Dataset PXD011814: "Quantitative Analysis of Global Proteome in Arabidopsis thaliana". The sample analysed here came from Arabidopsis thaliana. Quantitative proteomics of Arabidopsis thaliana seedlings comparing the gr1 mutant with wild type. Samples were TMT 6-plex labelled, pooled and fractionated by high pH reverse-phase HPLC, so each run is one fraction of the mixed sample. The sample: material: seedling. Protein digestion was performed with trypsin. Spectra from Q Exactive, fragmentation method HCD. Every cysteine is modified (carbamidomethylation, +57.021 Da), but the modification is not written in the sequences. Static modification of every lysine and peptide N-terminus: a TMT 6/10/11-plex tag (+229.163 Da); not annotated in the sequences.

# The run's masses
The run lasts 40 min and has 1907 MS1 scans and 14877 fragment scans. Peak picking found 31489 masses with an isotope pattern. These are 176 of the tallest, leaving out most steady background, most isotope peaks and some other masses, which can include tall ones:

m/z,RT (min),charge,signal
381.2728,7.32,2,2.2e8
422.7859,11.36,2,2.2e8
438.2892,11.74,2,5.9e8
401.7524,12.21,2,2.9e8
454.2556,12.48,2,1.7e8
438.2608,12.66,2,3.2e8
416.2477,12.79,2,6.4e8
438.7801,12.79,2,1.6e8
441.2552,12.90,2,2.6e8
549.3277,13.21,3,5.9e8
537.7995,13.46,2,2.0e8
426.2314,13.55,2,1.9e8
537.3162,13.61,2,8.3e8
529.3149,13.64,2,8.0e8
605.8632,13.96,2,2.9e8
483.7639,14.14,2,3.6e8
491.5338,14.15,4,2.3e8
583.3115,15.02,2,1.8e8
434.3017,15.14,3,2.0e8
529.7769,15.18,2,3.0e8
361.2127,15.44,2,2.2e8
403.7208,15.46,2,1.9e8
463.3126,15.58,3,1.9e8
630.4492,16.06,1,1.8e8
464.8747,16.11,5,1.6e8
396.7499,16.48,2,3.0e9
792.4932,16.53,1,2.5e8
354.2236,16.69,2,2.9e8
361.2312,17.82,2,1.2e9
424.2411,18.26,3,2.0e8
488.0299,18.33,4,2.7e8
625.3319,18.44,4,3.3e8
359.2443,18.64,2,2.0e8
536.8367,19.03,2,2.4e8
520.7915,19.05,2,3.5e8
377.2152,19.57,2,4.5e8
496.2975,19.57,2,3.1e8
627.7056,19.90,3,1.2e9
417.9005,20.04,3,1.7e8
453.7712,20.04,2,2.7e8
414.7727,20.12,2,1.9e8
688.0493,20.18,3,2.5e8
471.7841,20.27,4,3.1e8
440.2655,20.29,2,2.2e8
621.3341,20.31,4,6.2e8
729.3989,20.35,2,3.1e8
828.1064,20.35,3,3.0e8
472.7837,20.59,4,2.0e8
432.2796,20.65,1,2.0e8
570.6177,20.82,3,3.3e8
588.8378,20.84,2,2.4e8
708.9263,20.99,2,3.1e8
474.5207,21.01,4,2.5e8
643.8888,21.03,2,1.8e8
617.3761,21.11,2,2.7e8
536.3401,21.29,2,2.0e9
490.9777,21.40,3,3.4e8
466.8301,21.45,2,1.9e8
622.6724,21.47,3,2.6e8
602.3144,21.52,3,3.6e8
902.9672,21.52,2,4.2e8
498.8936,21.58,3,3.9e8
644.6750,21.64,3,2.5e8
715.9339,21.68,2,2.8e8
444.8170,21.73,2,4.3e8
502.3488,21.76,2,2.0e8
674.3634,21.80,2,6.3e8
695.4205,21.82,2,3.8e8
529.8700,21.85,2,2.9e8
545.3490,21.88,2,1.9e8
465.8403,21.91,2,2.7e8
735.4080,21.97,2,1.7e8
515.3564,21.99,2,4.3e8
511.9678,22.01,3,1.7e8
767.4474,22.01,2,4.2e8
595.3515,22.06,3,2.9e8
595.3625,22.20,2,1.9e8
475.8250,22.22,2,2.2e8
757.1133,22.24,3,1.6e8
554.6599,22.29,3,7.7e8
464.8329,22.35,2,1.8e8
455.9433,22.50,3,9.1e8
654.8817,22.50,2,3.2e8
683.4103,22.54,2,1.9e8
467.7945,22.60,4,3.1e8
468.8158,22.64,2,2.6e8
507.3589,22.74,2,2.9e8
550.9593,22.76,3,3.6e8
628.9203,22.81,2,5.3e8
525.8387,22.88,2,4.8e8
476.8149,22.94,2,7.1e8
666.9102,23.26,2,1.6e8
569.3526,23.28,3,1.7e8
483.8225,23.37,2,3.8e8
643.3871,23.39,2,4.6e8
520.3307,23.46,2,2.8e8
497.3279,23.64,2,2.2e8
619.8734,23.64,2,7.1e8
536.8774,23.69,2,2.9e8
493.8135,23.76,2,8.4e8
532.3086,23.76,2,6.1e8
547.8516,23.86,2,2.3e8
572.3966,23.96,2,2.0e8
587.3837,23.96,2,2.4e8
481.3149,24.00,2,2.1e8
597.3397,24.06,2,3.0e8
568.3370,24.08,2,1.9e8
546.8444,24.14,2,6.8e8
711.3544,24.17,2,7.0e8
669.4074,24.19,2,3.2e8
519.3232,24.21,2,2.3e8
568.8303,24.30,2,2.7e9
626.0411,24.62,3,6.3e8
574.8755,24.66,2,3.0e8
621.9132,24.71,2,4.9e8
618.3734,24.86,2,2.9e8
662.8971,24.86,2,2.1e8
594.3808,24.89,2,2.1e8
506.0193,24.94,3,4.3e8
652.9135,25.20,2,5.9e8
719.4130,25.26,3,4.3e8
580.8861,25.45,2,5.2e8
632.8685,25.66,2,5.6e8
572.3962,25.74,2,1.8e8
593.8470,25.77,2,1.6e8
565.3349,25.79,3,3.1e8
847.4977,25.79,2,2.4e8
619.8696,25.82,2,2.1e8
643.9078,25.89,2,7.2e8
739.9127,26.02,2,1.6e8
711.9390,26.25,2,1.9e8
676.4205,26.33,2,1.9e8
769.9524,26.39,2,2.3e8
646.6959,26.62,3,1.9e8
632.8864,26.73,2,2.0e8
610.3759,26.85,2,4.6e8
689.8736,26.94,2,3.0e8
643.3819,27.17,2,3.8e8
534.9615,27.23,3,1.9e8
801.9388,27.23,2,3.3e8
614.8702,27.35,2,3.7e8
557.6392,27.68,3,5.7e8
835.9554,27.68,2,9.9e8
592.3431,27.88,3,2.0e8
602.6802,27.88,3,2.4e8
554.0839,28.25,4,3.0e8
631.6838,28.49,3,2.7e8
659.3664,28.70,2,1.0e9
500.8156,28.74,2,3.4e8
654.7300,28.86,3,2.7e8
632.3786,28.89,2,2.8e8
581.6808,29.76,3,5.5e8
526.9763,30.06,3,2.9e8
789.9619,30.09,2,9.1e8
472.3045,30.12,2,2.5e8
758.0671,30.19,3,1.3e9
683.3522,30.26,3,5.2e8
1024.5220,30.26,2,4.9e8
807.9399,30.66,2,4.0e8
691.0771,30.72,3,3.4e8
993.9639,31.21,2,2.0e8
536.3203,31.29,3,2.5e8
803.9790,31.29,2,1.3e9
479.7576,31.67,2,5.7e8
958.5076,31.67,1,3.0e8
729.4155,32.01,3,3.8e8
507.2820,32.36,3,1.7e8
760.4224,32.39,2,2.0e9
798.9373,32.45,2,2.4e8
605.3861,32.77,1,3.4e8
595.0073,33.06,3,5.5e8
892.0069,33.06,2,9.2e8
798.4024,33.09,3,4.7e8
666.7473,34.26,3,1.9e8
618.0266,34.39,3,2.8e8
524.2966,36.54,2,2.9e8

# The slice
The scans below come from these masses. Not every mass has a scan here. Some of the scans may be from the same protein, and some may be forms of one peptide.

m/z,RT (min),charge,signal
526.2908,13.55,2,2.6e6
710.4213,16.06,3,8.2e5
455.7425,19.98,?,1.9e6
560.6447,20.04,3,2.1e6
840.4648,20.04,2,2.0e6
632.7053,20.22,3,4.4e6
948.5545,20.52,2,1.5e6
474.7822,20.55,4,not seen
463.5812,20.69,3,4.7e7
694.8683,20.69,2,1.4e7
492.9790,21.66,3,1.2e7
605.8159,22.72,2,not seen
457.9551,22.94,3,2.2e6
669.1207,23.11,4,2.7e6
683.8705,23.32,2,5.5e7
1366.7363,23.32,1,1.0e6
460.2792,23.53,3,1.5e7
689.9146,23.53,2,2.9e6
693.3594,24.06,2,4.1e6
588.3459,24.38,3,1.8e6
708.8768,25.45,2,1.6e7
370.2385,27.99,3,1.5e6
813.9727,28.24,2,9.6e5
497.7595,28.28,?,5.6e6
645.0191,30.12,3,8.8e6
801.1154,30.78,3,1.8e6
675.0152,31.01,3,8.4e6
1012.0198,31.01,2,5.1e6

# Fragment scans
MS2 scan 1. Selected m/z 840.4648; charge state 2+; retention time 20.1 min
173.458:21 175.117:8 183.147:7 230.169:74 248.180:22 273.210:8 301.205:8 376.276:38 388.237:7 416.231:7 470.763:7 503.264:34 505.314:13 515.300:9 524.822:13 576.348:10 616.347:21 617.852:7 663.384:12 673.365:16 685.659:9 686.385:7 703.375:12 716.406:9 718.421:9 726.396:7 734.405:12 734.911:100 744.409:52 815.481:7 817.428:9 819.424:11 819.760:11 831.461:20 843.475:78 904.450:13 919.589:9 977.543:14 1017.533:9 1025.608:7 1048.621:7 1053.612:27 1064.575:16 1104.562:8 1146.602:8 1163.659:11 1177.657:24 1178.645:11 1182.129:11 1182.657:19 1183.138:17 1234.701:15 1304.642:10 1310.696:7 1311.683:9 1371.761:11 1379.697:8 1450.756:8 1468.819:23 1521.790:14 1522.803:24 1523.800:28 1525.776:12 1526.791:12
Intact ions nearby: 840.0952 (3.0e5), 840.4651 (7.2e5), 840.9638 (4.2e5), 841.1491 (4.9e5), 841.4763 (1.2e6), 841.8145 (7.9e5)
Match: ASDLSGGSISAEK
Confidence in the match: 0.99
Not ruled out: nothing close
Protein: 24-methylenesterol C-methyltransferase 3 (SMT3, Q94JS4)
Ion assignments:
  230.169 intact tag
  273.210 a1
  301.205 b1
  376.276 y1
  388.237 b2
  503.264 b3
  505.314 y2
  576.348 y3
  616.347 b4
  663.384 y4
  703.375 b5
  817.428 b7
  831.461 precursor-H2O++
  904.450 b8
  977.543 y8
  1017.533 b9
  1064.575 y9
  1104.562 b10
  1177.657 y10
  1304.642 b12
  1379.697 y12

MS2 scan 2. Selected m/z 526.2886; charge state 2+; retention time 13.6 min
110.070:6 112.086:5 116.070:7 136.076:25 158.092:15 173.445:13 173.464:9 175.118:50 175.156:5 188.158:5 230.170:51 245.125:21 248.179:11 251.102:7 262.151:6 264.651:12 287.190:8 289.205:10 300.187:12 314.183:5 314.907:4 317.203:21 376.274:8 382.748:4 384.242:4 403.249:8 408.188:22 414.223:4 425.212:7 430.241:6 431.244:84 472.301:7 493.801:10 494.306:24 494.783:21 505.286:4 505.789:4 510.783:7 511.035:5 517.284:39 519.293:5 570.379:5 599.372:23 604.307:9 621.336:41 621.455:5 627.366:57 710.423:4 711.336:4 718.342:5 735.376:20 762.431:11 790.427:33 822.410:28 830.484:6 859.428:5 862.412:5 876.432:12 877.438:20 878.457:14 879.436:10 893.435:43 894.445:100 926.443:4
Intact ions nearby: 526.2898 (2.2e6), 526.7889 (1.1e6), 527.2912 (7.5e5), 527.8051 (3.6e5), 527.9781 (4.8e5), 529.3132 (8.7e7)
Match: SNPVYSR
Confidence in the match: 0.80
Not ruled out: nothing close
Protein: Endoglucanase 6 (At1g64390, Q42059), if the peptide is right
Ion assignments:
  112.086 Imm-R-NH3
  136.076 Imm-Y
  158.092 y1-NH3
  175.118 y1
  230.170 intact tag
  245.125 y2-NH3
  251.102 internal YS
  262.151 y2
  289.205 a1
  317.203 b1
  403.249 a2
  408.188 y3-NH3
  425.212 y3
  431.244 b2
  517.284 precursor-H2O++
  599.372 a4
  604.307 y5-NH3
  621.336 y5
  627.366 b4
  735.376 y6
  762.431 a5
  790.427 b5

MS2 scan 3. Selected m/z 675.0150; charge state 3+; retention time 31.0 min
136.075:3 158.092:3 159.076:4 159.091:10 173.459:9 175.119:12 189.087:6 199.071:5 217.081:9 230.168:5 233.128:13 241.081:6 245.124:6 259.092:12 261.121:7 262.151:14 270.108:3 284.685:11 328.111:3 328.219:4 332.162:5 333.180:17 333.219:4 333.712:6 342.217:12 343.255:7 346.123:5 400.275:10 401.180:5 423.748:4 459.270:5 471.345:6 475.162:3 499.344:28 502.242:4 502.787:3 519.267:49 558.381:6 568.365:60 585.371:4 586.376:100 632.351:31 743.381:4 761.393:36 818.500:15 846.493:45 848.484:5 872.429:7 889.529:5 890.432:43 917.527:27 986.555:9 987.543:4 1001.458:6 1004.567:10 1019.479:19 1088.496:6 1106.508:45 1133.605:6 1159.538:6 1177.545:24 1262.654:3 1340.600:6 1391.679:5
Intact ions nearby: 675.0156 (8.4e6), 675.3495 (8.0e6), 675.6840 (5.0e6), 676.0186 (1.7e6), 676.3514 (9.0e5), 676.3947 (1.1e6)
Match: LGVSPYASEEEIWASR
Confidence in the match: 0.99
Not ruled out: nothing close
Protein: Protein CHAPERONE-LIKE PROTEIN OF POR1, chloroplastic (CPP1, Q9FN50)
Ion assignments:
  136.075 Imm-Y
  158.092 y1-NH3
  159.076 internal AS
  159.091 Imm-W
  175.119 y1
  189.087 internal SE-CO
  199.071 internal SE-H2O
  217.081 internal SE
  230.168 intact tag
  233.128 internal PY-CO
  241.081 internal EE-H2O
  245.124 y2-NH3
  259.092 internal EE
  261.121 internal PY
  262.151 y2
  328.111 internal SEE-H2O
  332.162 internal PYA
  343.255 b1
  346.123 internal SEE
  400.275 b2
  471.345 a3
  499.344 b3
  502.242 y4-NH3
  519.267 y4
  558.381 a4
  568.365 b4-H2O
  586.376 b4
  632.351 y5
  743.381 y6-H2O
  761.393 y6
  818.500 a6
  846.493 b6
  872.429 y7-H2O
  889.529 a7
  890.432 y7
  917.527 b7
  986.555 b8-H2O
  1001.458 y8-H2O
  1004.567 b8
  1019.479 y8
  1088.496 y9-H2O
  1106.508 y9
  1133.605 b9
  1159.538 y10-H2O
  1177.545 y10
  1262.654 b10
  1340.600 y11
  1391.679 b11

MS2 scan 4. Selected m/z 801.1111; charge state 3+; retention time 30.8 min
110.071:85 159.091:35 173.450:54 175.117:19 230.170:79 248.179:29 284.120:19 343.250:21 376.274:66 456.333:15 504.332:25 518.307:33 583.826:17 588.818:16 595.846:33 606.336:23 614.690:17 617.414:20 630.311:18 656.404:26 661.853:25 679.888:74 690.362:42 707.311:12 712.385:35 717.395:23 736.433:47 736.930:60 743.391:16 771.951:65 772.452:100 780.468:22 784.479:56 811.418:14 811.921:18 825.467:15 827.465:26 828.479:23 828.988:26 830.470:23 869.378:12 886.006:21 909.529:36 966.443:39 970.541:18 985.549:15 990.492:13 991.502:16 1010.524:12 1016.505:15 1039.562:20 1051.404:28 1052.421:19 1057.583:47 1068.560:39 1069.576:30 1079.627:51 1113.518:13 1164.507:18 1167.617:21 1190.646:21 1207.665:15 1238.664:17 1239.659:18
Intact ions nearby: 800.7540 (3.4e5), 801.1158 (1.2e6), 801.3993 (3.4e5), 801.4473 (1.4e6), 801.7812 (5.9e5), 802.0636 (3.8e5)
Match: ILAEQWSHQGIEYLQK
Confidence in the match: 0.99
Not ruled out: nothing close
Protein: Signal recognition particle receptor subunit beta (C24_LOCUS21274, A0A5S9Y1P0)
Ion assignments:
  110.071 Imm-H
  159.091 Imm-W
  230.170 intact tag
  343.250 b1
  376.274 y1
  456.333 b2
  504.332 y2
  588.818 b8-H2O++
  595.846 y8-NH3++
  617.414 y3
  656.404 b4
  661.853 b9++
  690.362 b10++
  780.468 y4
  784.479 b5
  811.418 b12++
  811.921 b12++ M+1
  909.529 y5
  970.541 b6
  1039.562 b7-H2O
  1057.583 b7
  1079.627 y7
  1190.646 y8-NH3
  1207.665 y8

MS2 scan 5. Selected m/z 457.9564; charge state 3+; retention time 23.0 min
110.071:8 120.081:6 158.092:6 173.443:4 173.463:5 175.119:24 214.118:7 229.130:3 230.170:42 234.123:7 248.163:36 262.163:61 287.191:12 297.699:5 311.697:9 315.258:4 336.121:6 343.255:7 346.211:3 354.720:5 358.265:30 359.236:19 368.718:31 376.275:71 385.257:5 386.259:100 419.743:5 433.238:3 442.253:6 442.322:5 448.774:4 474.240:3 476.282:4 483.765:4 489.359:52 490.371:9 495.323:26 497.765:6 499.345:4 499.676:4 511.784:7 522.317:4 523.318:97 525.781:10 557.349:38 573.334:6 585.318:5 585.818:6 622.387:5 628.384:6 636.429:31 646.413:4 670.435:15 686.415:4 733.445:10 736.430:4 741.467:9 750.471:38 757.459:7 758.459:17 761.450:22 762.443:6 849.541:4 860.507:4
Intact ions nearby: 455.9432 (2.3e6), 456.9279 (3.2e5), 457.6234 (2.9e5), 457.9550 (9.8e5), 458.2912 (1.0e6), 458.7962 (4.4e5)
Match: GVHVNFLK
Confidence in the match: 0.99
Not ruled out: nothing close
Protein: hypothetical protein (AN1_LOCUS17585, A0A654FMQ8)
Ion assignments:
  110.071 Imm-H
  120.081 Imm-F
  214.118 internal VN
  230.170 intact tag
  262.163 b3++
  287.191 b1
  311.697 b4++
  358.265 a2
  368.718 b5++
  376.275 y1
  386.259 b2
  442.253 b6++
  489.359 y2
  495.323 a3
  523.318 b3
  622.387 b4
  636.429 y3
  733.445 y4-NH3
  736.430 b5
  750.471 y4
  849.541 y5

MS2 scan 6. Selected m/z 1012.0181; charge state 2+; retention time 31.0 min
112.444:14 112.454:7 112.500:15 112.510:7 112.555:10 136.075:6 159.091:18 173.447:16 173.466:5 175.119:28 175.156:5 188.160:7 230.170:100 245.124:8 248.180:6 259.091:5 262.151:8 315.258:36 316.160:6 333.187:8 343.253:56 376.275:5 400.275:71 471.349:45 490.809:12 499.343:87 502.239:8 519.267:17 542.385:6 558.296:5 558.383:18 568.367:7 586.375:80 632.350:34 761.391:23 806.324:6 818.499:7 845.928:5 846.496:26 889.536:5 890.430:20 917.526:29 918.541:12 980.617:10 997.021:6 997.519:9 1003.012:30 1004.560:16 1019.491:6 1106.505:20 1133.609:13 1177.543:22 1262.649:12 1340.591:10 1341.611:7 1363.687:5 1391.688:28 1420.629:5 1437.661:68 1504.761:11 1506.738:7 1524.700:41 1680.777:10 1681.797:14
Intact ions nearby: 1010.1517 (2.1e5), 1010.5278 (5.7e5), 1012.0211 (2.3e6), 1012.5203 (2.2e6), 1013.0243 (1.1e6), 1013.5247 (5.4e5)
The same neutral mass as scan 3, at another charge and at about the same time. Recurring here: that scan's y1, y2, y4, y5, y6, y7, y9 and y10.
Match: LGVSPYASEEEIWASR
Confidence in the match: 0.99
Not ruled out: nothing close
Protein: Protein CHAPERONE-LIKE PROTEIN OF POR1, chloroplastic (CPP1, Q9FN50)
Ion assignments:
  136.075 Imm-Y
  159.091 Imm-W
  175.119 y1
  230.170 intact tag
  245.124 y2-NH3
  259.091 internal EE
  262.151 y2
  315.258 a1
  316.160 y3-NH3
  333.187 y3
  343.253 b1
  400.275 b2
  471.349 a3
  499.343 b3
  502.239 y4-NH3
  519.267 y4
  558.383 a4
  568.367 b4-H2O
  586.375 b4
  632.350 y5
  761.391 y6
  818.499 a6
  846.496 b6
  889.536 a7
  890.430 y7
  917.526 b7
  1003.012 precursor-H2O++
  1004.560 b8
  1106.505 y9
  1133.609 b9
  1177.543 y10
  1262.649 b10
  1363.687 a11
  1391.688 b11
  1420.629 y12-NH3
  1437.661 y12
  1504.761 b12
  1524.700 y13
  1680.777 y15

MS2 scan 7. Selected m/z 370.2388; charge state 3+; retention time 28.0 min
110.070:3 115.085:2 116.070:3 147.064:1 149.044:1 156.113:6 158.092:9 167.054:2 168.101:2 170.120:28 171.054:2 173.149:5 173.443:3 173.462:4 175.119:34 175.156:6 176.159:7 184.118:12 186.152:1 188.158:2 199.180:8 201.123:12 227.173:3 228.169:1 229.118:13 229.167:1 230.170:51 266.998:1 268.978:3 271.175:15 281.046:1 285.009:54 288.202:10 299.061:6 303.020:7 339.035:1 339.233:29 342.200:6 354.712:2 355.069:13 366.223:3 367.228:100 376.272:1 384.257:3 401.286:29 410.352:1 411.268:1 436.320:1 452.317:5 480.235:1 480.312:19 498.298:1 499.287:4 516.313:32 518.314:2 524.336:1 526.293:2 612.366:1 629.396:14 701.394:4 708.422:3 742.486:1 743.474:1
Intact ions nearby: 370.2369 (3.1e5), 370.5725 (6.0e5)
Match: HLLDLIR
Confidence in the match: 0.50
Not ruled out: HLLDLLR (0.50)
Protein: UPF0481 protein At3g47200 (At3g47200, Q9SD53)
Ion assignments for the leading candidate:
  110.070 Imm-H
  158.092 y1-NH3
  175.119 y1
  184.118 b1++
  199.180 internal LL-CO
  201.123 internal LD-CO
  227.173 internal LL
  229.118 internal LD
  230.170 intact tag
  271.175 y2-NH3
  288.202 y2
  339.233 a1
  342.200 internal LLD
  354.712 b4++
  367.228 b1
  384.257 y3-NH3
  401.286 y3
  452.317 a2
  480.312 b2
  498.298 y4-H2O
  499.287 y4-NH3
  516.313 y4
  612.366 y5-NH3
  629.396 y5
  708.422 b4
  742.486 y6

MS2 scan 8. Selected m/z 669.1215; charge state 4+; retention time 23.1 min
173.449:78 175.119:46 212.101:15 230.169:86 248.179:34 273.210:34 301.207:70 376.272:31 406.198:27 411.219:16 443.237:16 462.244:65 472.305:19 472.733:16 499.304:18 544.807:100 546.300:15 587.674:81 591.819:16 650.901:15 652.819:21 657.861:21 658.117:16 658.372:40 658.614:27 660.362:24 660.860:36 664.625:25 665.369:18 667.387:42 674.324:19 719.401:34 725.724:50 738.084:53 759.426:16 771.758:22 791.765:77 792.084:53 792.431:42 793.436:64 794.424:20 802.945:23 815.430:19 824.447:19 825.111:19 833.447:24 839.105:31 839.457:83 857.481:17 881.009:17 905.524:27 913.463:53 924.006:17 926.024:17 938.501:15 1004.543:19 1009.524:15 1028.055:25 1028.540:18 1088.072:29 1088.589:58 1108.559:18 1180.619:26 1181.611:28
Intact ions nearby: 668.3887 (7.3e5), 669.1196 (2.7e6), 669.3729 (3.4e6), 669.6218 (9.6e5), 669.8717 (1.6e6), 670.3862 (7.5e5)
Match: APTPAMDSLKDGKPDTWR
Confidence in the match: 0.99
Not ruled out: nothing close
Protein: Probable 2,3-bisphosphoglycerate-independent phosphoglycerate mutase 2 (PGM2, Q9M9K1)
Ion assignments:
  175.119 y1
  230.169 intact tag
  273.210 a1
  301.207 b1
  462.244 y3
  499.304 b3
  544.807 y7++
  587.674 y11+++
  664.625 precursor-H2O++++
  667.387 b5
  674.324 y5
  725.724 y15+++
  738.084 b15+++
  771.758 b16+++
  791.765 y17+++
  793.436 b11++
  881.009 y11++
  913.463 b7
  1088.072 y15++
  1088.589 y7

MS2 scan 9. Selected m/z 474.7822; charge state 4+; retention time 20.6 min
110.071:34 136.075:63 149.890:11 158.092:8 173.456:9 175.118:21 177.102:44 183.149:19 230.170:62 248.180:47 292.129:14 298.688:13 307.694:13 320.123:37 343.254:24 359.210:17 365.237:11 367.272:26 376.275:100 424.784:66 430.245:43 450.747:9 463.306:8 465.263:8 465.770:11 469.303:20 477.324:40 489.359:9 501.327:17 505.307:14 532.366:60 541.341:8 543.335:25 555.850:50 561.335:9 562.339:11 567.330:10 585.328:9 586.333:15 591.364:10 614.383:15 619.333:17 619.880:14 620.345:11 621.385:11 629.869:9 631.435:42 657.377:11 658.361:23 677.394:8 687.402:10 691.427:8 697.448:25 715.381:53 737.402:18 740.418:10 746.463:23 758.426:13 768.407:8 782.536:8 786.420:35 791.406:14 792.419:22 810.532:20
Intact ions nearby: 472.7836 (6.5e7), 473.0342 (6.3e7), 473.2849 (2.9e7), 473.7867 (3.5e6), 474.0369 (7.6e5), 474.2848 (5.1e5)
Match: EAIDGAYVDKK
Confidence in the match: 0.99
Not ruled out: nothing close
Protein: Small ribosomal subunit protein uS17z (RPS11A, P16181)
Ion assignments:
  136.075 Imm-Y
  230.170 intact tag
  292.129 internal GAY
  359.210 b1
  367.272 y2++
  376.275 y1
  424.784 y3++
  430.245 b2
  543.335 b3
  555.850 y5++
  591.364 y6++
  619.880 y7++
  658.361 b4
  677.394 y8++
  715.381 b5
  758.426 a6
  768.407 b6-H2O
  786.420 b6

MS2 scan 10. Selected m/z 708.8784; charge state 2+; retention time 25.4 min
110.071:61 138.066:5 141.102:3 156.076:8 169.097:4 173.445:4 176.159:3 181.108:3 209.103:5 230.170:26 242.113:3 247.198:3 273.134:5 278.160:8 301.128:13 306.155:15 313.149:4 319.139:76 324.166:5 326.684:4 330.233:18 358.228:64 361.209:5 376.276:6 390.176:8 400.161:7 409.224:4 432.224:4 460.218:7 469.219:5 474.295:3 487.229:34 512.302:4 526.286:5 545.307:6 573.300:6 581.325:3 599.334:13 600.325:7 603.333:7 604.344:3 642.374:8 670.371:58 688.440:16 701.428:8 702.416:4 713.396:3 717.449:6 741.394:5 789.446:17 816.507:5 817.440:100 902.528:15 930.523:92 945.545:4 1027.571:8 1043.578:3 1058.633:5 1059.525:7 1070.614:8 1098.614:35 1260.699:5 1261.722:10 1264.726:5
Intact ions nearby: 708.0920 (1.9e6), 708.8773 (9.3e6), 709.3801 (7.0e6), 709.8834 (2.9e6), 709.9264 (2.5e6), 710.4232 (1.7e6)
Match: QPGSAFLPAHY
Confidence in the match: 0.99
Not ruled out: nothing close
Protein: Large ribosomal subunit protein uL16z (RPL10A, Q93VT9)
Ion assignments:
  110.071 Imm-H
  141.102 internal PA-CO
  169.097 internal PA
  181.108 internal AH-CO
  209.103 internal AH
  230.170 intact tag
  242.113 internal PGS
  301.128 y2-H2O
  306.155 internal PAH
  313.149 internal PGSA
  319.139 y2
  330.233 a1
  358.228 b1
  390.176 y3
  460.218 internal PGSAF
  469.219 y4-H2O
  487.229 y4
  512.302 b3
  573.300 internal PGSAFL
  581.325 b4-H2O
  599.334 b4
  642.374 a5
  670.371 b5
  789.446 a6
  817.440 b6
  902.528 a7
  930.523 b7
  1027.571 b8
  1059.525 y10
  1070.614 a9
  1098.614 b9

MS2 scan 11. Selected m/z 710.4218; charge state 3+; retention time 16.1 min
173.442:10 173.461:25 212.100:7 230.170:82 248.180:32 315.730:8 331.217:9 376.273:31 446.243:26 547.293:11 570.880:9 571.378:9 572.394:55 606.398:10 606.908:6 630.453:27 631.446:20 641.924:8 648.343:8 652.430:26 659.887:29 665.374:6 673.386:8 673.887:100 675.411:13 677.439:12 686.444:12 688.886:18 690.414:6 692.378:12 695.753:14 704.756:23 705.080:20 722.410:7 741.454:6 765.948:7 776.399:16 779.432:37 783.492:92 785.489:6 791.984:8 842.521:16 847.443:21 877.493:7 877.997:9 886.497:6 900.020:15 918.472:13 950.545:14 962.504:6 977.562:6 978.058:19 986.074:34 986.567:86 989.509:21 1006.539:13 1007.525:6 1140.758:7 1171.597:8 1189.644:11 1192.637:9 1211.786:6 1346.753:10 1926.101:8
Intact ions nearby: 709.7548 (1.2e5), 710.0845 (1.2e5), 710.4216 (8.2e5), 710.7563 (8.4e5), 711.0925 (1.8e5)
Match: TDTTQAAAKPNPVK
Confidence in the match: 0.99
Not ruled out: nothing close
Protein: Uncharacterized protein T13M11.5 (T13M11.5, Q9SYA5)
Ion assignments:
  230.170 intact tag
  331.217 b1
  376.273 y1
  446.243 b2
  547.293 b3
  570.880 y6++
  571.378 internal AAAK
  572.394 y3
  606.398 y7++
  641.924 y8++
  648.343 b4
  665.374 b9-NH3++
  673.887 b9++
  677.439 y9++
  686.444 y4
  704.756 precursor-NH3+++
  722.410 b10++
  741.454 y10++
  776.399 b5
  779.432 b11++
  783.492 y5
  791.984 y11++
  842.521 y12++
  847.443 b6
  877.493 b13++
  877.997 b13++ M+1
  900.020 y13++
  918.472 b7
  989.509 b8
  1140.758 y6
  1211.786 y7
  1346.753 b9

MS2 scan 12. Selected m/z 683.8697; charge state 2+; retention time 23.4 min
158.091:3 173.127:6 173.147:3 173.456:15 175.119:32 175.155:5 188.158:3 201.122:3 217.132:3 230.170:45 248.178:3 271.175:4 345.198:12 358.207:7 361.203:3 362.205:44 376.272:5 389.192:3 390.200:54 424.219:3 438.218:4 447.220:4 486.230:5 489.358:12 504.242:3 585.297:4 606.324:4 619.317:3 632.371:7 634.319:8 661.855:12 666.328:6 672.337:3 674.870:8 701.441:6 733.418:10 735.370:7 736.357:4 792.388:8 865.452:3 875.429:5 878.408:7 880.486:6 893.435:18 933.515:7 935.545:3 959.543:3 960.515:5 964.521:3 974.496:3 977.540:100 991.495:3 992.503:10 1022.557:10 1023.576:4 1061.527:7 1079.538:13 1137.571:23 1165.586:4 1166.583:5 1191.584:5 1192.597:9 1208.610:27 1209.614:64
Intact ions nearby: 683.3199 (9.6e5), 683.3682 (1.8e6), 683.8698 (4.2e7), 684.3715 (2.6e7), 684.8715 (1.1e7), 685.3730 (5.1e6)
Match: CPFTGTVSIR
Confidence in the match: 0.99
Not ruled out: nothing close
Protein: Small ribosomal subunit protein uS17z (RPS11A, P16181) (or a close relative)
Ion assignments:
  158.091 y1-NH3
  173.127 internal TV-CO
  175.119 y1
  201.122 internal TV
  230.170 intact tag
  271.175 y2-NH3
  358.207 y3-NH3
  362.205 a1
  390.200 b1
  504.242 internal PFTGT
  606.324 a3
  632.371 y6
  634.319 b3
  674.870 precursor-H2O++
  733.418 y7
  735.370 b4
  792.388 b5
  875.429 b6-H2O
  880.486 y8
  893.435 b6
  960.515 y9-NH3
  974.496 b7-H2O
  977.540 y9
  992.503 b7
  1061.527 b8-H2O
  1079.538 b8

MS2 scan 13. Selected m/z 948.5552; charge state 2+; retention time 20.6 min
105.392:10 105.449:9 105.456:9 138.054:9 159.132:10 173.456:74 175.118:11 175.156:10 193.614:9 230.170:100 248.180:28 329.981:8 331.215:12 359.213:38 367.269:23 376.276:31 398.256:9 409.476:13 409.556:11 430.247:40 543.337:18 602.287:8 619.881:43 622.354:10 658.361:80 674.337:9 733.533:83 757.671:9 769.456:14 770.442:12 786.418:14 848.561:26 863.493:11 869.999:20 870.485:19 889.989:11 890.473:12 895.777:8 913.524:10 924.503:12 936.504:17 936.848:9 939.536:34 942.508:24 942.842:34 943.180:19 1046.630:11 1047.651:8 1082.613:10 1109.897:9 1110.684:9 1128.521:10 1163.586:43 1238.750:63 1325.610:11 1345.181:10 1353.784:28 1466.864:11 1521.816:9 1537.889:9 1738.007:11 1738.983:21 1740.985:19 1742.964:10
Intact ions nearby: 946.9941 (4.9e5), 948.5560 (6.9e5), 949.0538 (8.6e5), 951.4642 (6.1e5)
Same neutral mass as scan 9, at another charge and at about the same time. Recurring here: that scan's b1, b2, b3, b4, b6, y1 and y7++.
Match: EAIDGAYVDKK
Confidence in the match: 0.99
Not ruled out: nothing close
Protein: Small ribosomal subunit protein uS17z (RPS11A, P16181)
Ion assignments:
  230.170 intact tag
  331.215 a1
  359.213 b1
  376.276 y1
  430.247 b2
  543.337 b3
  619.881 y7++
  658.361 b4
  733.533 y2
  769.456 y10++
  786.418 b6
  848.561 y3
  939.536 precursor-H2O++
  1110.684 y5
  1163.586 b9
  1238.750 y7
  1353.784 y8
  1466.864 y9
  1537.889 y10

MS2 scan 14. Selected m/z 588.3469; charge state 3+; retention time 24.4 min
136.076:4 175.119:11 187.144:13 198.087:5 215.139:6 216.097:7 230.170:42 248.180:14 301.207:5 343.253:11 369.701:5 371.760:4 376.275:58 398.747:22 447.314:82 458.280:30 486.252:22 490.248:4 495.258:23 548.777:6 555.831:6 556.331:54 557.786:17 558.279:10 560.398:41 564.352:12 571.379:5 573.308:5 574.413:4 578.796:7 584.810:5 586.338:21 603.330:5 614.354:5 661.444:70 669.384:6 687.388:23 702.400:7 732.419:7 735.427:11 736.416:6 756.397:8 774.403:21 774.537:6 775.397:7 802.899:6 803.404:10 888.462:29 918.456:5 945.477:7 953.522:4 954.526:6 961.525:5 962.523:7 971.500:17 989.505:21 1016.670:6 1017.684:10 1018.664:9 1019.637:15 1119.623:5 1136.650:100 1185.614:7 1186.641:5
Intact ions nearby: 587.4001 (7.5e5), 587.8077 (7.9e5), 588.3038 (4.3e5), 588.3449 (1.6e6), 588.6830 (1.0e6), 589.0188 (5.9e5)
Match: IDQTSNTLTLAK
Confidence in the match: 0.99
Not ruled out: nothing close
Protein: non-specific serine/threonine protein kinase (At1g66940, A0A1P8AVN7)
Ion assignments:
  187.144 internal TL-CO
  198.087 internal NT-H2O
  215.139 internal TL
  216.097 internal NT
  230.170 intact tag
  343.253 b1
  376.275 y1
  447.314 y2
  458.280 b2
  560.398 y3
  586.338 b3
  661.444 y4
  669.384 b4-H2O
  687.388 b4
  774.537 y5
  888.462 b6
  971.500 b7-H2O
  989.505 b7

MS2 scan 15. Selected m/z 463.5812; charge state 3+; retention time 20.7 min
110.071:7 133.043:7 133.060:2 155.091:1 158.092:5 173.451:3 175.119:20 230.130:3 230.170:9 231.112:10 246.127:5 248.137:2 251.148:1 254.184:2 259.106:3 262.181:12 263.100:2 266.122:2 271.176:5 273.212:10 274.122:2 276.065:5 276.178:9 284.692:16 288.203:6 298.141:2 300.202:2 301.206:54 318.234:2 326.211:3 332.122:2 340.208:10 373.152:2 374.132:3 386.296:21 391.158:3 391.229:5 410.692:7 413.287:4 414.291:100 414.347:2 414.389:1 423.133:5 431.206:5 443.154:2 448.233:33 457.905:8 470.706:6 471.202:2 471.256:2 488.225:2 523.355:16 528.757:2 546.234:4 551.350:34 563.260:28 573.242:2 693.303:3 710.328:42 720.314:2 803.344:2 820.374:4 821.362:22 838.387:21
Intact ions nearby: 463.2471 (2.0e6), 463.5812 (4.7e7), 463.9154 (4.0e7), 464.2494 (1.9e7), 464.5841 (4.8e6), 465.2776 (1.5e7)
Match: ALHQFDCLR
Confidence in the match: 0.99
Not ruled out: nothing close
Protein: Asparagine synthetase [glutamine-hydrolyzing] 2 (ASN2, Q9LV77)
Ion assignments:
  110.071 Imm-H
  133.043 Imm-C(cam)
  158.092 y1-NH3
  175.119 y1
  230.170 intact tag
  246.127 internal CL-CO
  251.148 internal LH
  263.100 internal FD
  266.122 internal HQ
  271.176 y2-NH3
  273.212 a1
  274.122 internal CL
  276.065 internal DC
  276.178 b3++
  288.203 y2
  301.206 b1
  340.208 b4++
  386.296 a2
  391.158 internal QFD
  410.692 y6-H2O++
  414.291 b2
  423.133 internal FDC
  431.206 y3-NH3
  448.233 y3
  457.905 precursor-NH3+++
  471.256 b6++
  488.225 y7++
  523.355 a3
  546.234 y4-NH3
  551.350 b3
  563.260 y4
  693.303 y5-NH3
  710.328 y5
  820.374 y6-H2O
  821.362 y6-NH3
  838.387 y6

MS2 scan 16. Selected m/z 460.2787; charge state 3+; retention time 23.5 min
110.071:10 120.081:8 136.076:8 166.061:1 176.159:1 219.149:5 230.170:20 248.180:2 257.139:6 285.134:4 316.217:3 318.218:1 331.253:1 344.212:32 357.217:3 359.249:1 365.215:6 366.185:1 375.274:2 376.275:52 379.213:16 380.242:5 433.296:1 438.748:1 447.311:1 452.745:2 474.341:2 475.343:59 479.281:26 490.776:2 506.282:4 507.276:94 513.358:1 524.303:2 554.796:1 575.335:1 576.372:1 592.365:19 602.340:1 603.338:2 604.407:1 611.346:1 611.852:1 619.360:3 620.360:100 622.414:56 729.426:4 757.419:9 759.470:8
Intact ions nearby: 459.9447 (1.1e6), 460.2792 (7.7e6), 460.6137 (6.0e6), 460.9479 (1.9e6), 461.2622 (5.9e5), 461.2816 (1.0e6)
Match: NYLHFVK
Confidence in the match: 0.99
Not ruled out: nothing close
Protein: a variant or close relative of Small ribosomal subunit protein uS17z (RPS11A, P16181)
Ion assignments:
  110.071 Imm-H
  120.081 Imm-F
  136.076 Imm-Y
  230.170 intact tag
  257.139 internal HF-CO
  285.134 internal HF
  316.217 a1
  344.212 b1
  359.249 y1-NH3
  376.275 y1
  379.213 b4++
  380.242 y4++
  452.745 b5++
  475.343 y2
  479.281 a2
  507.276 b2
  592.365 a3
  603.338 b3-NH3
  620.360 b3
  622.414 y3
  729.426 a4
  757.419 b4
  759.470 y4

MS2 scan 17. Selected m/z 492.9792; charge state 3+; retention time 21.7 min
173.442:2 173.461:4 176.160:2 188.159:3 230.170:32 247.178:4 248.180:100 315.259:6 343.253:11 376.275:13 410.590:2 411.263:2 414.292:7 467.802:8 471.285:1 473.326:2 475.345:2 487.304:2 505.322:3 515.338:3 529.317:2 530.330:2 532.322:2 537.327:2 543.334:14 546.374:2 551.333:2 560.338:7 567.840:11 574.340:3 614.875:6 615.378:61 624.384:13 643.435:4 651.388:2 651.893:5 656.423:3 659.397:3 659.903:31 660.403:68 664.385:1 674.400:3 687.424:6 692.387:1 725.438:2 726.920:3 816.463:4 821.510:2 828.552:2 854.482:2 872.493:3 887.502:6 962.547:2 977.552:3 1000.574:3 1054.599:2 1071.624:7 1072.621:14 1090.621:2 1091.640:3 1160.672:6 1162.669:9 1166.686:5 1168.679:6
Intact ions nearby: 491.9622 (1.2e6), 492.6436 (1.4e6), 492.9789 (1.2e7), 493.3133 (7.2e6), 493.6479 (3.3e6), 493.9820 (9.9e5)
Match: IAELFQAVK
Confidence in the match: 0.70
Not ruled out: nothing close
Protein: ATATH3 (AXX17_At3g41730, A0A178VDR5), if the peptide is right
Ion assignments:
  230.170 intact tag
  315.259 a1
  343.253 b1
  376.275 y1
  411.263 y5++
  414.292 b2
  467.802 y6++
  475.345 y2
  487.304 precursor-NH3+++
  515.338 a3
  532.322 y7++
  543.334 b3
  546.374 y3
  567.840 y8++
  656.423 b4
  821.510 y5

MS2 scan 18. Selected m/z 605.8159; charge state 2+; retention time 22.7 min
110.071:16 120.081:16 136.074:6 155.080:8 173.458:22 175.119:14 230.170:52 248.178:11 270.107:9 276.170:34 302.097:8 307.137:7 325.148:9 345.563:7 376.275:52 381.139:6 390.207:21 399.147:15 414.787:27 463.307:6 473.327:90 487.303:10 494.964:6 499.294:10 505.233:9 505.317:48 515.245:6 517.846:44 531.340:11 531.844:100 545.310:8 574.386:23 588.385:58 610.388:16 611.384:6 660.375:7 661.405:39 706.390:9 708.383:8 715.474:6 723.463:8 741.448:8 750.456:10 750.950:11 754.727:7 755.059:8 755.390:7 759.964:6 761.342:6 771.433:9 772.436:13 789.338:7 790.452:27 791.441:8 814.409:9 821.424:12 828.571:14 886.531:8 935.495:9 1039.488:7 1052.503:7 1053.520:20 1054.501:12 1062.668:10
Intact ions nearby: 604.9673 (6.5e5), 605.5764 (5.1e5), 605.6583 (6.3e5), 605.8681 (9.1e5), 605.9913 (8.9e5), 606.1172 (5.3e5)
Match: FTLDDGTGR
Confidence in the match: 0.45
Not ruled out: nothing close
Protein: Replication protein A 32 kDa subunit A (RPA2A, Q9ZQ19), if the peptide is right
Ion assignments:
  120.081 Imm-F
  175.119 y1
  230.170 intact tag
  390.207 y4
  505.233 y5
  706.390 b4
  821.424 b5

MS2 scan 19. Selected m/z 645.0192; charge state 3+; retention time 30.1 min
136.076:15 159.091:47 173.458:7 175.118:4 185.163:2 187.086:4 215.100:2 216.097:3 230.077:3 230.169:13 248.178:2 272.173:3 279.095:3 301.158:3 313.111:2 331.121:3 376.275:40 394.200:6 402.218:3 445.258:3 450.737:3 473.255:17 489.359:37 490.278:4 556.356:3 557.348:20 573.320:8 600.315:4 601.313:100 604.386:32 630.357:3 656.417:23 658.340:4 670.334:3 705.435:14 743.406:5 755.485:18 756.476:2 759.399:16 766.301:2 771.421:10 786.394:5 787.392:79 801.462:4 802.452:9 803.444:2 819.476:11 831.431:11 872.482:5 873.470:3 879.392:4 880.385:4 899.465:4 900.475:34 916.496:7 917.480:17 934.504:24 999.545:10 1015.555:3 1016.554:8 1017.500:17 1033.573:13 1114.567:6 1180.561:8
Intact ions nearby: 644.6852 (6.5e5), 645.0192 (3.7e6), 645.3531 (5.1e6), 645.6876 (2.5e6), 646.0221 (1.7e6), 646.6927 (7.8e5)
Match: DGAQWLVDNTDIK
Confidence in the match: 0.99
Not ruled out: nothing close
Protein: Cyclase-like protein 2 (CYCLASE2, Q94JT5)
Ion assignments:
  159.091 Imm-W
  215.100 internal VD
  216.097 internal NT
  230.077 internal DN
  230.169 intact tag
  331.121 internal DNT
  376.275 y1
  402.218 b2
  445.258 a3
  473.255 b3
  489.359 y2
  573.320 a4
  601.313 b4
  604.386 y3
  705.435 y4
  759.399 a5
  787.392 b5
  801.462 y5-H2O
  802.452 y5-NH3
  819.476 y5
  872.482 a6
  900.475 b6
  916.496 y6-H2O
  917.480 y6-NH3
  934.504 y6
  999.545 b7
  1015.555 y7-H2O
  1016.554 y7-NH3
  1033.573 y7
  1114.567 b8

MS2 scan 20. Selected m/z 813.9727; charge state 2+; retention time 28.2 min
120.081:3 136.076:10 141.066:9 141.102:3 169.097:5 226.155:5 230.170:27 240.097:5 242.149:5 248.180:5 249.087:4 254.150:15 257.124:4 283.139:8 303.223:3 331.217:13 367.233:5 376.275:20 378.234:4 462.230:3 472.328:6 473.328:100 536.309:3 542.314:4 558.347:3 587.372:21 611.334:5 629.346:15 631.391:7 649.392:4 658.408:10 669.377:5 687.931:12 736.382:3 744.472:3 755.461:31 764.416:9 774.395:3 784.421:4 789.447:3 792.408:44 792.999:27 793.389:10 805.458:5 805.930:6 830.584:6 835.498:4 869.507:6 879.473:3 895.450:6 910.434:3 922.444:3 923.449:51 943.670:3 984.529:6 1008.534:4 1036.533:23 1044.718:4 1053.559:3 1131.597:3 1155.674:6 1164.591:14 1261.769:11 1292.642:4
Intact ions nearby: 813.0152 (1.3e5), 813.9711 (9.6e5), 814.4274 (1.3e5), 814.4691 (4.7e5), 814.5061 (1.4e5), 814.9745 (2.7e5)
Match: TLNAYSVLCK
Confidence in the match: 0.90
Not ruled out: nothing close
Protein: Large ribosomal subunit protein mL102 (rPPR5) (At2g37230, Q9ZUU3)
Ion assignments:
  136.076 Imm-Y
  230.170 intact tag
  303.223 a1
  331.217 b1
  376.275 y1
  536.309 y2
  558.347 b3
  649.392 y3
  805.458 precursor-NH3++
  835.498 y5
  879.473 b6

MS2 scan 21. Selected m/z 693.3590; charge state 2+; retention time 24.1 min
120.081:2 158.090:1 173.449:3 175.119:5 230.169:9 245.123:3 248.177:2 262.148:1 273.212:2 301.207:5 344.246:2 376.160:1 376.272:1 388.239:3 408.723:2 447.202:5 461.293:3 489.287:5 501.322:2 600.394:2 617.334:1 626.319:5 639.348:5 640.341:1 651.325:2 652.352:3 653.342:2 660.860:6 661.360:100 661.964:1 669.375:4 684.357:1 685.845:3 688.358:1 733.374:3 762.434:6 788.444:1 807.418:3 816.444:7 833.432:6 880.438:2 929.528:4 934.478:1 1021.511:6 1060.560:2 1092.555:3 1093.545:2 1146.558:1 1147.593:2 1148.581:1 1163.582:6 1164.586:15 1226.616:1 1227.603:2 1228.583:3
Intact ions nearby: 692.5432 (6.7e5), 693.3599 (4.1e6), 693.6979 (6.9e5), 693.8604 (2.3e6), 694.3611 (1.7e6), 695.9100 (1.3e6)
Match: ASTPM(ox)FLMSR
Confidence in the match: 0.99
Not ruled out: nothing close
Protein: Asparagine synthetase [glutamine-hydrolyzing] 2 (ASN2, Q9LV77) (or a close relative)
Ion assignments:
  120.081 Imm-F
  158.090 y1-NH3
  175.119 y1
  230.169 intact tag
  245.123 y2-NH3
  262.148 y2
  273.212 a1
  301.207 b1
  376.160 y3-NH3
  388.239 b2
  461.293 a3
  489.287 b3
  653.342 y5
  661.360 precursor-CH4SO++
  669.375 b5-CH4SO
  684.357 precursor-H2O++
  733.374 b5
  816.444 b6-CH4SO
  833.432 y7-CH4SO
  880.438 b6
  929.528 b7-CH4SO
  934.478 y8-CH4SO
  1021.511 y9-CH4SO
  1060.560 b8-CH4SO
  1147.593 b9-CH4SO

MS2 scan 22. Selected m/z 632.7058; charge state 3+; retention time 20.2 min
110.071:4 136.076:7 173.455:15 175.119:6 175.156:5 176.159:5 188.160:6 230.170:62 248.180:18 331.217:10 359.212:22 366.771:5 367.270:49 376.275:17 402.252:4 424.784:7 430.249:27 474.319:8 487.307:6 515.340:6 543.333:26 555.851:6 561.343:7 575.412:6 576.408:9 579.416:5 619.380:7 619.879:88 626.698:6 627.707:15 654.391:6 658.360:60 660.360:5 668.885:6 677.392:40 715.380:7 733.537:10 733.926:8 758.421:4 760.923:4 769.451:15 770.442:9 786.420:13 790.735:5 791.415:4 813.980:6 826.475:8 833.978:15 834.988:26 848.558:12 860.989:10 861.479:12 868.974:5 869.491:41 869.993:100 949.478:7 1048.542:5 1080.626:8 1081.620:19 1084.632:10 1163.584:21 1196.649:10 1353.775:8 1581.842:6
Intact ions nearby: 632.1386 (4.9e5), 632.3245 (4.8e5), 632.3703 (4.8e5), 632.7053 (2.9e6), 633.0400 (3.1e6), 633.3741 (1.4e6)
Same neutral mass as scan 13, in a different charge state and at about the same time. Shared peaks include that scan's b6, b9, y1, y2, y3, y7++, y8 and y10++.
Match: EAIDGAYVDKK
Confidence in the match: 0.99
Not ruled out: nothing close
Protein: Small ribosomal subunit protein uS17z (RPS11A, P16181)
Ion assignments:
  136.076 Imm-Y
  230.170 intact tag
  331.217 a1
  359.212 b1
  367.270 y2++
  376.275 y1
  402.252 a2
  424.784 y3++
  430.249 b2
  474.319 y4++
  515.340 a3
  543.333 b3
  555.851 y5++
  619.879 y7++
  626.698 precursor-H2O+++
  658.360 b4
  668.885 y8-NH3++
  677.392 y8++
  715.380 b5
  733.537 y2
  733.926 y9++
  758.421 a6
  760.923 b10++
  769.451 y10++
  786.420 b6
  848.558 y3
  949.478 b7
  1048.542 b8
  1163.584 b9
  1353.775 y8

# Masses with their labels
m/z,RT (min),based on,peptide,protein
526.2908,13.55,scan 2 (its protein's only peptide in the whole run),SNPVYSR (uncertain),"At1g64390, if the peptide is right (rests on one peptide)"
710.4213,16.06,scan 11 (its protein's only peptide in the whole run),TDTTQAAAKPNPVK,T13M11.5 (rests on one peptide)
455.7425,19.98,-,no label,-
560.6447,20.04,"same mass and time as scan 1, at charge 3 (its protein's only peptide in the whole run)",ASDLSGGSISAEK,SMT3 (rests on one peptide)
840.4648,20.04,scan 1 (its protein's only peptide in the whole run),ASDLSGGSISAEK,SMT3 (rests on one peptide)
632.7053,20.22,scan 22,EAIDGAYVDKK,RPS11A
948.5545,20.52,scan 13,EAIDGAYVDKK,RPS11A
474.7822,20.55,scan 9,EAIDGAYVDKK,RPS11A
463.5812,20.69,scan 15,ALHQFDCLR,ASN2
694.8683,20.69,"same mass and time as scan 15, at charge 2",ALHQFDCLR,ASN2
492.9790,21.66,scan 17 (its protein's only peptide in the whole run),IAELFQAVK (uncertain),"ATATH3 (A0A178VDR5), if the peptide is right (rests on one peptide)"
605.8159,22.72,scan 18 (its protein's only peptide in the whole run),FTLDDGTGR (only a guess),"RPA2A, if the peptide is right (rests on one peptide)"
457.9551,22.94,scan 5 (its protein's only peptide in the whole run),GVHVNFLK,hypothetical protein (A0A654FMQ8) (rests on one peptide)
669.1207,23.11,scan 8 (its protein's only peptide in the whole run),APTPAMDSLKDGKPDTWR,PGM2 (rests on one peptide)
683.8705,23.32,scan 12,CPFTGTVSIR,RPS11A (or a close relative)
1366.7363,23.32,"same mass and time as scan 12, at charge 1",CPFTGTVSIR,RPS11A (or a close relative)
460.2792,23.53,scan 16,NYLHFVK,a variant or close relative of RPS11A
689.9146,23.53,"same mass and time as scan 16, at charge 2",NYLHFVK,a variant or close relative of RPS11A
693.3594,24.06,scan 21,ASTPM(ox)FLMSR,ASN2 (or a close relative)
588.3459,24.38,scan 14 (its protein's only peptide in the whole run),IDQTSNTLTLAK,non-specific serine/threonine protein kinase (A0A1P8AVN7) (rests on one peptide)
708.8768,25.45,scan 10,QPGSAFLPAHY,RPL10A
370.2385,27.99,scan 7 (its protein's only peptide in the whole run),HLLDLIR (I or L uncertain),At3g47200 (rests on one peptide)
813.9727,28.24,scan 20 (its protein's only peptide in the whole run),TLNAYSVLCK,At2g37230 (rests on one peptide)
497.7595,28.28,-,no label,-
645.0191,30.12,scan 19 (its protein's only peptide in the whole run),DGAQWLVDNTDIK,CYCLASE2 (rests on one peptide)
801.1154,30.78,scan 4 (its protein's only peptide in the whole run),ILAEQWSHQGIEYLQK,Signal recognition particle receptor subunit beta (A0A5S9Y1P0) (rests on one peptide)
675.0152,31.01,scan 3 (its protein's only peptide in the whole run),LGVSPYASEEEIWASR,CPP1 (rests on one peptide)
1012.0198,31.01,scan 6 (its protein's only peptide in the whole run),LGVSPYASEEEIWASR,CPP1 (rests on one peptide)

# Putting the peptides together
- Scans 9, 12, 13, 16 and 22: 3 peptides of Small ribosomal subunit protein uS17z (RPS11A, P16181) or of its close relatives.
- Scans 15 and 21: 2 peptides of Asparagine synthetase [glutamine-hydrolyzing] 2 (ASN2, Q9LV77). These scans cover residues 320-329 and 374-382 of its 578 residues. 1 of the peptides could also come from a close relative.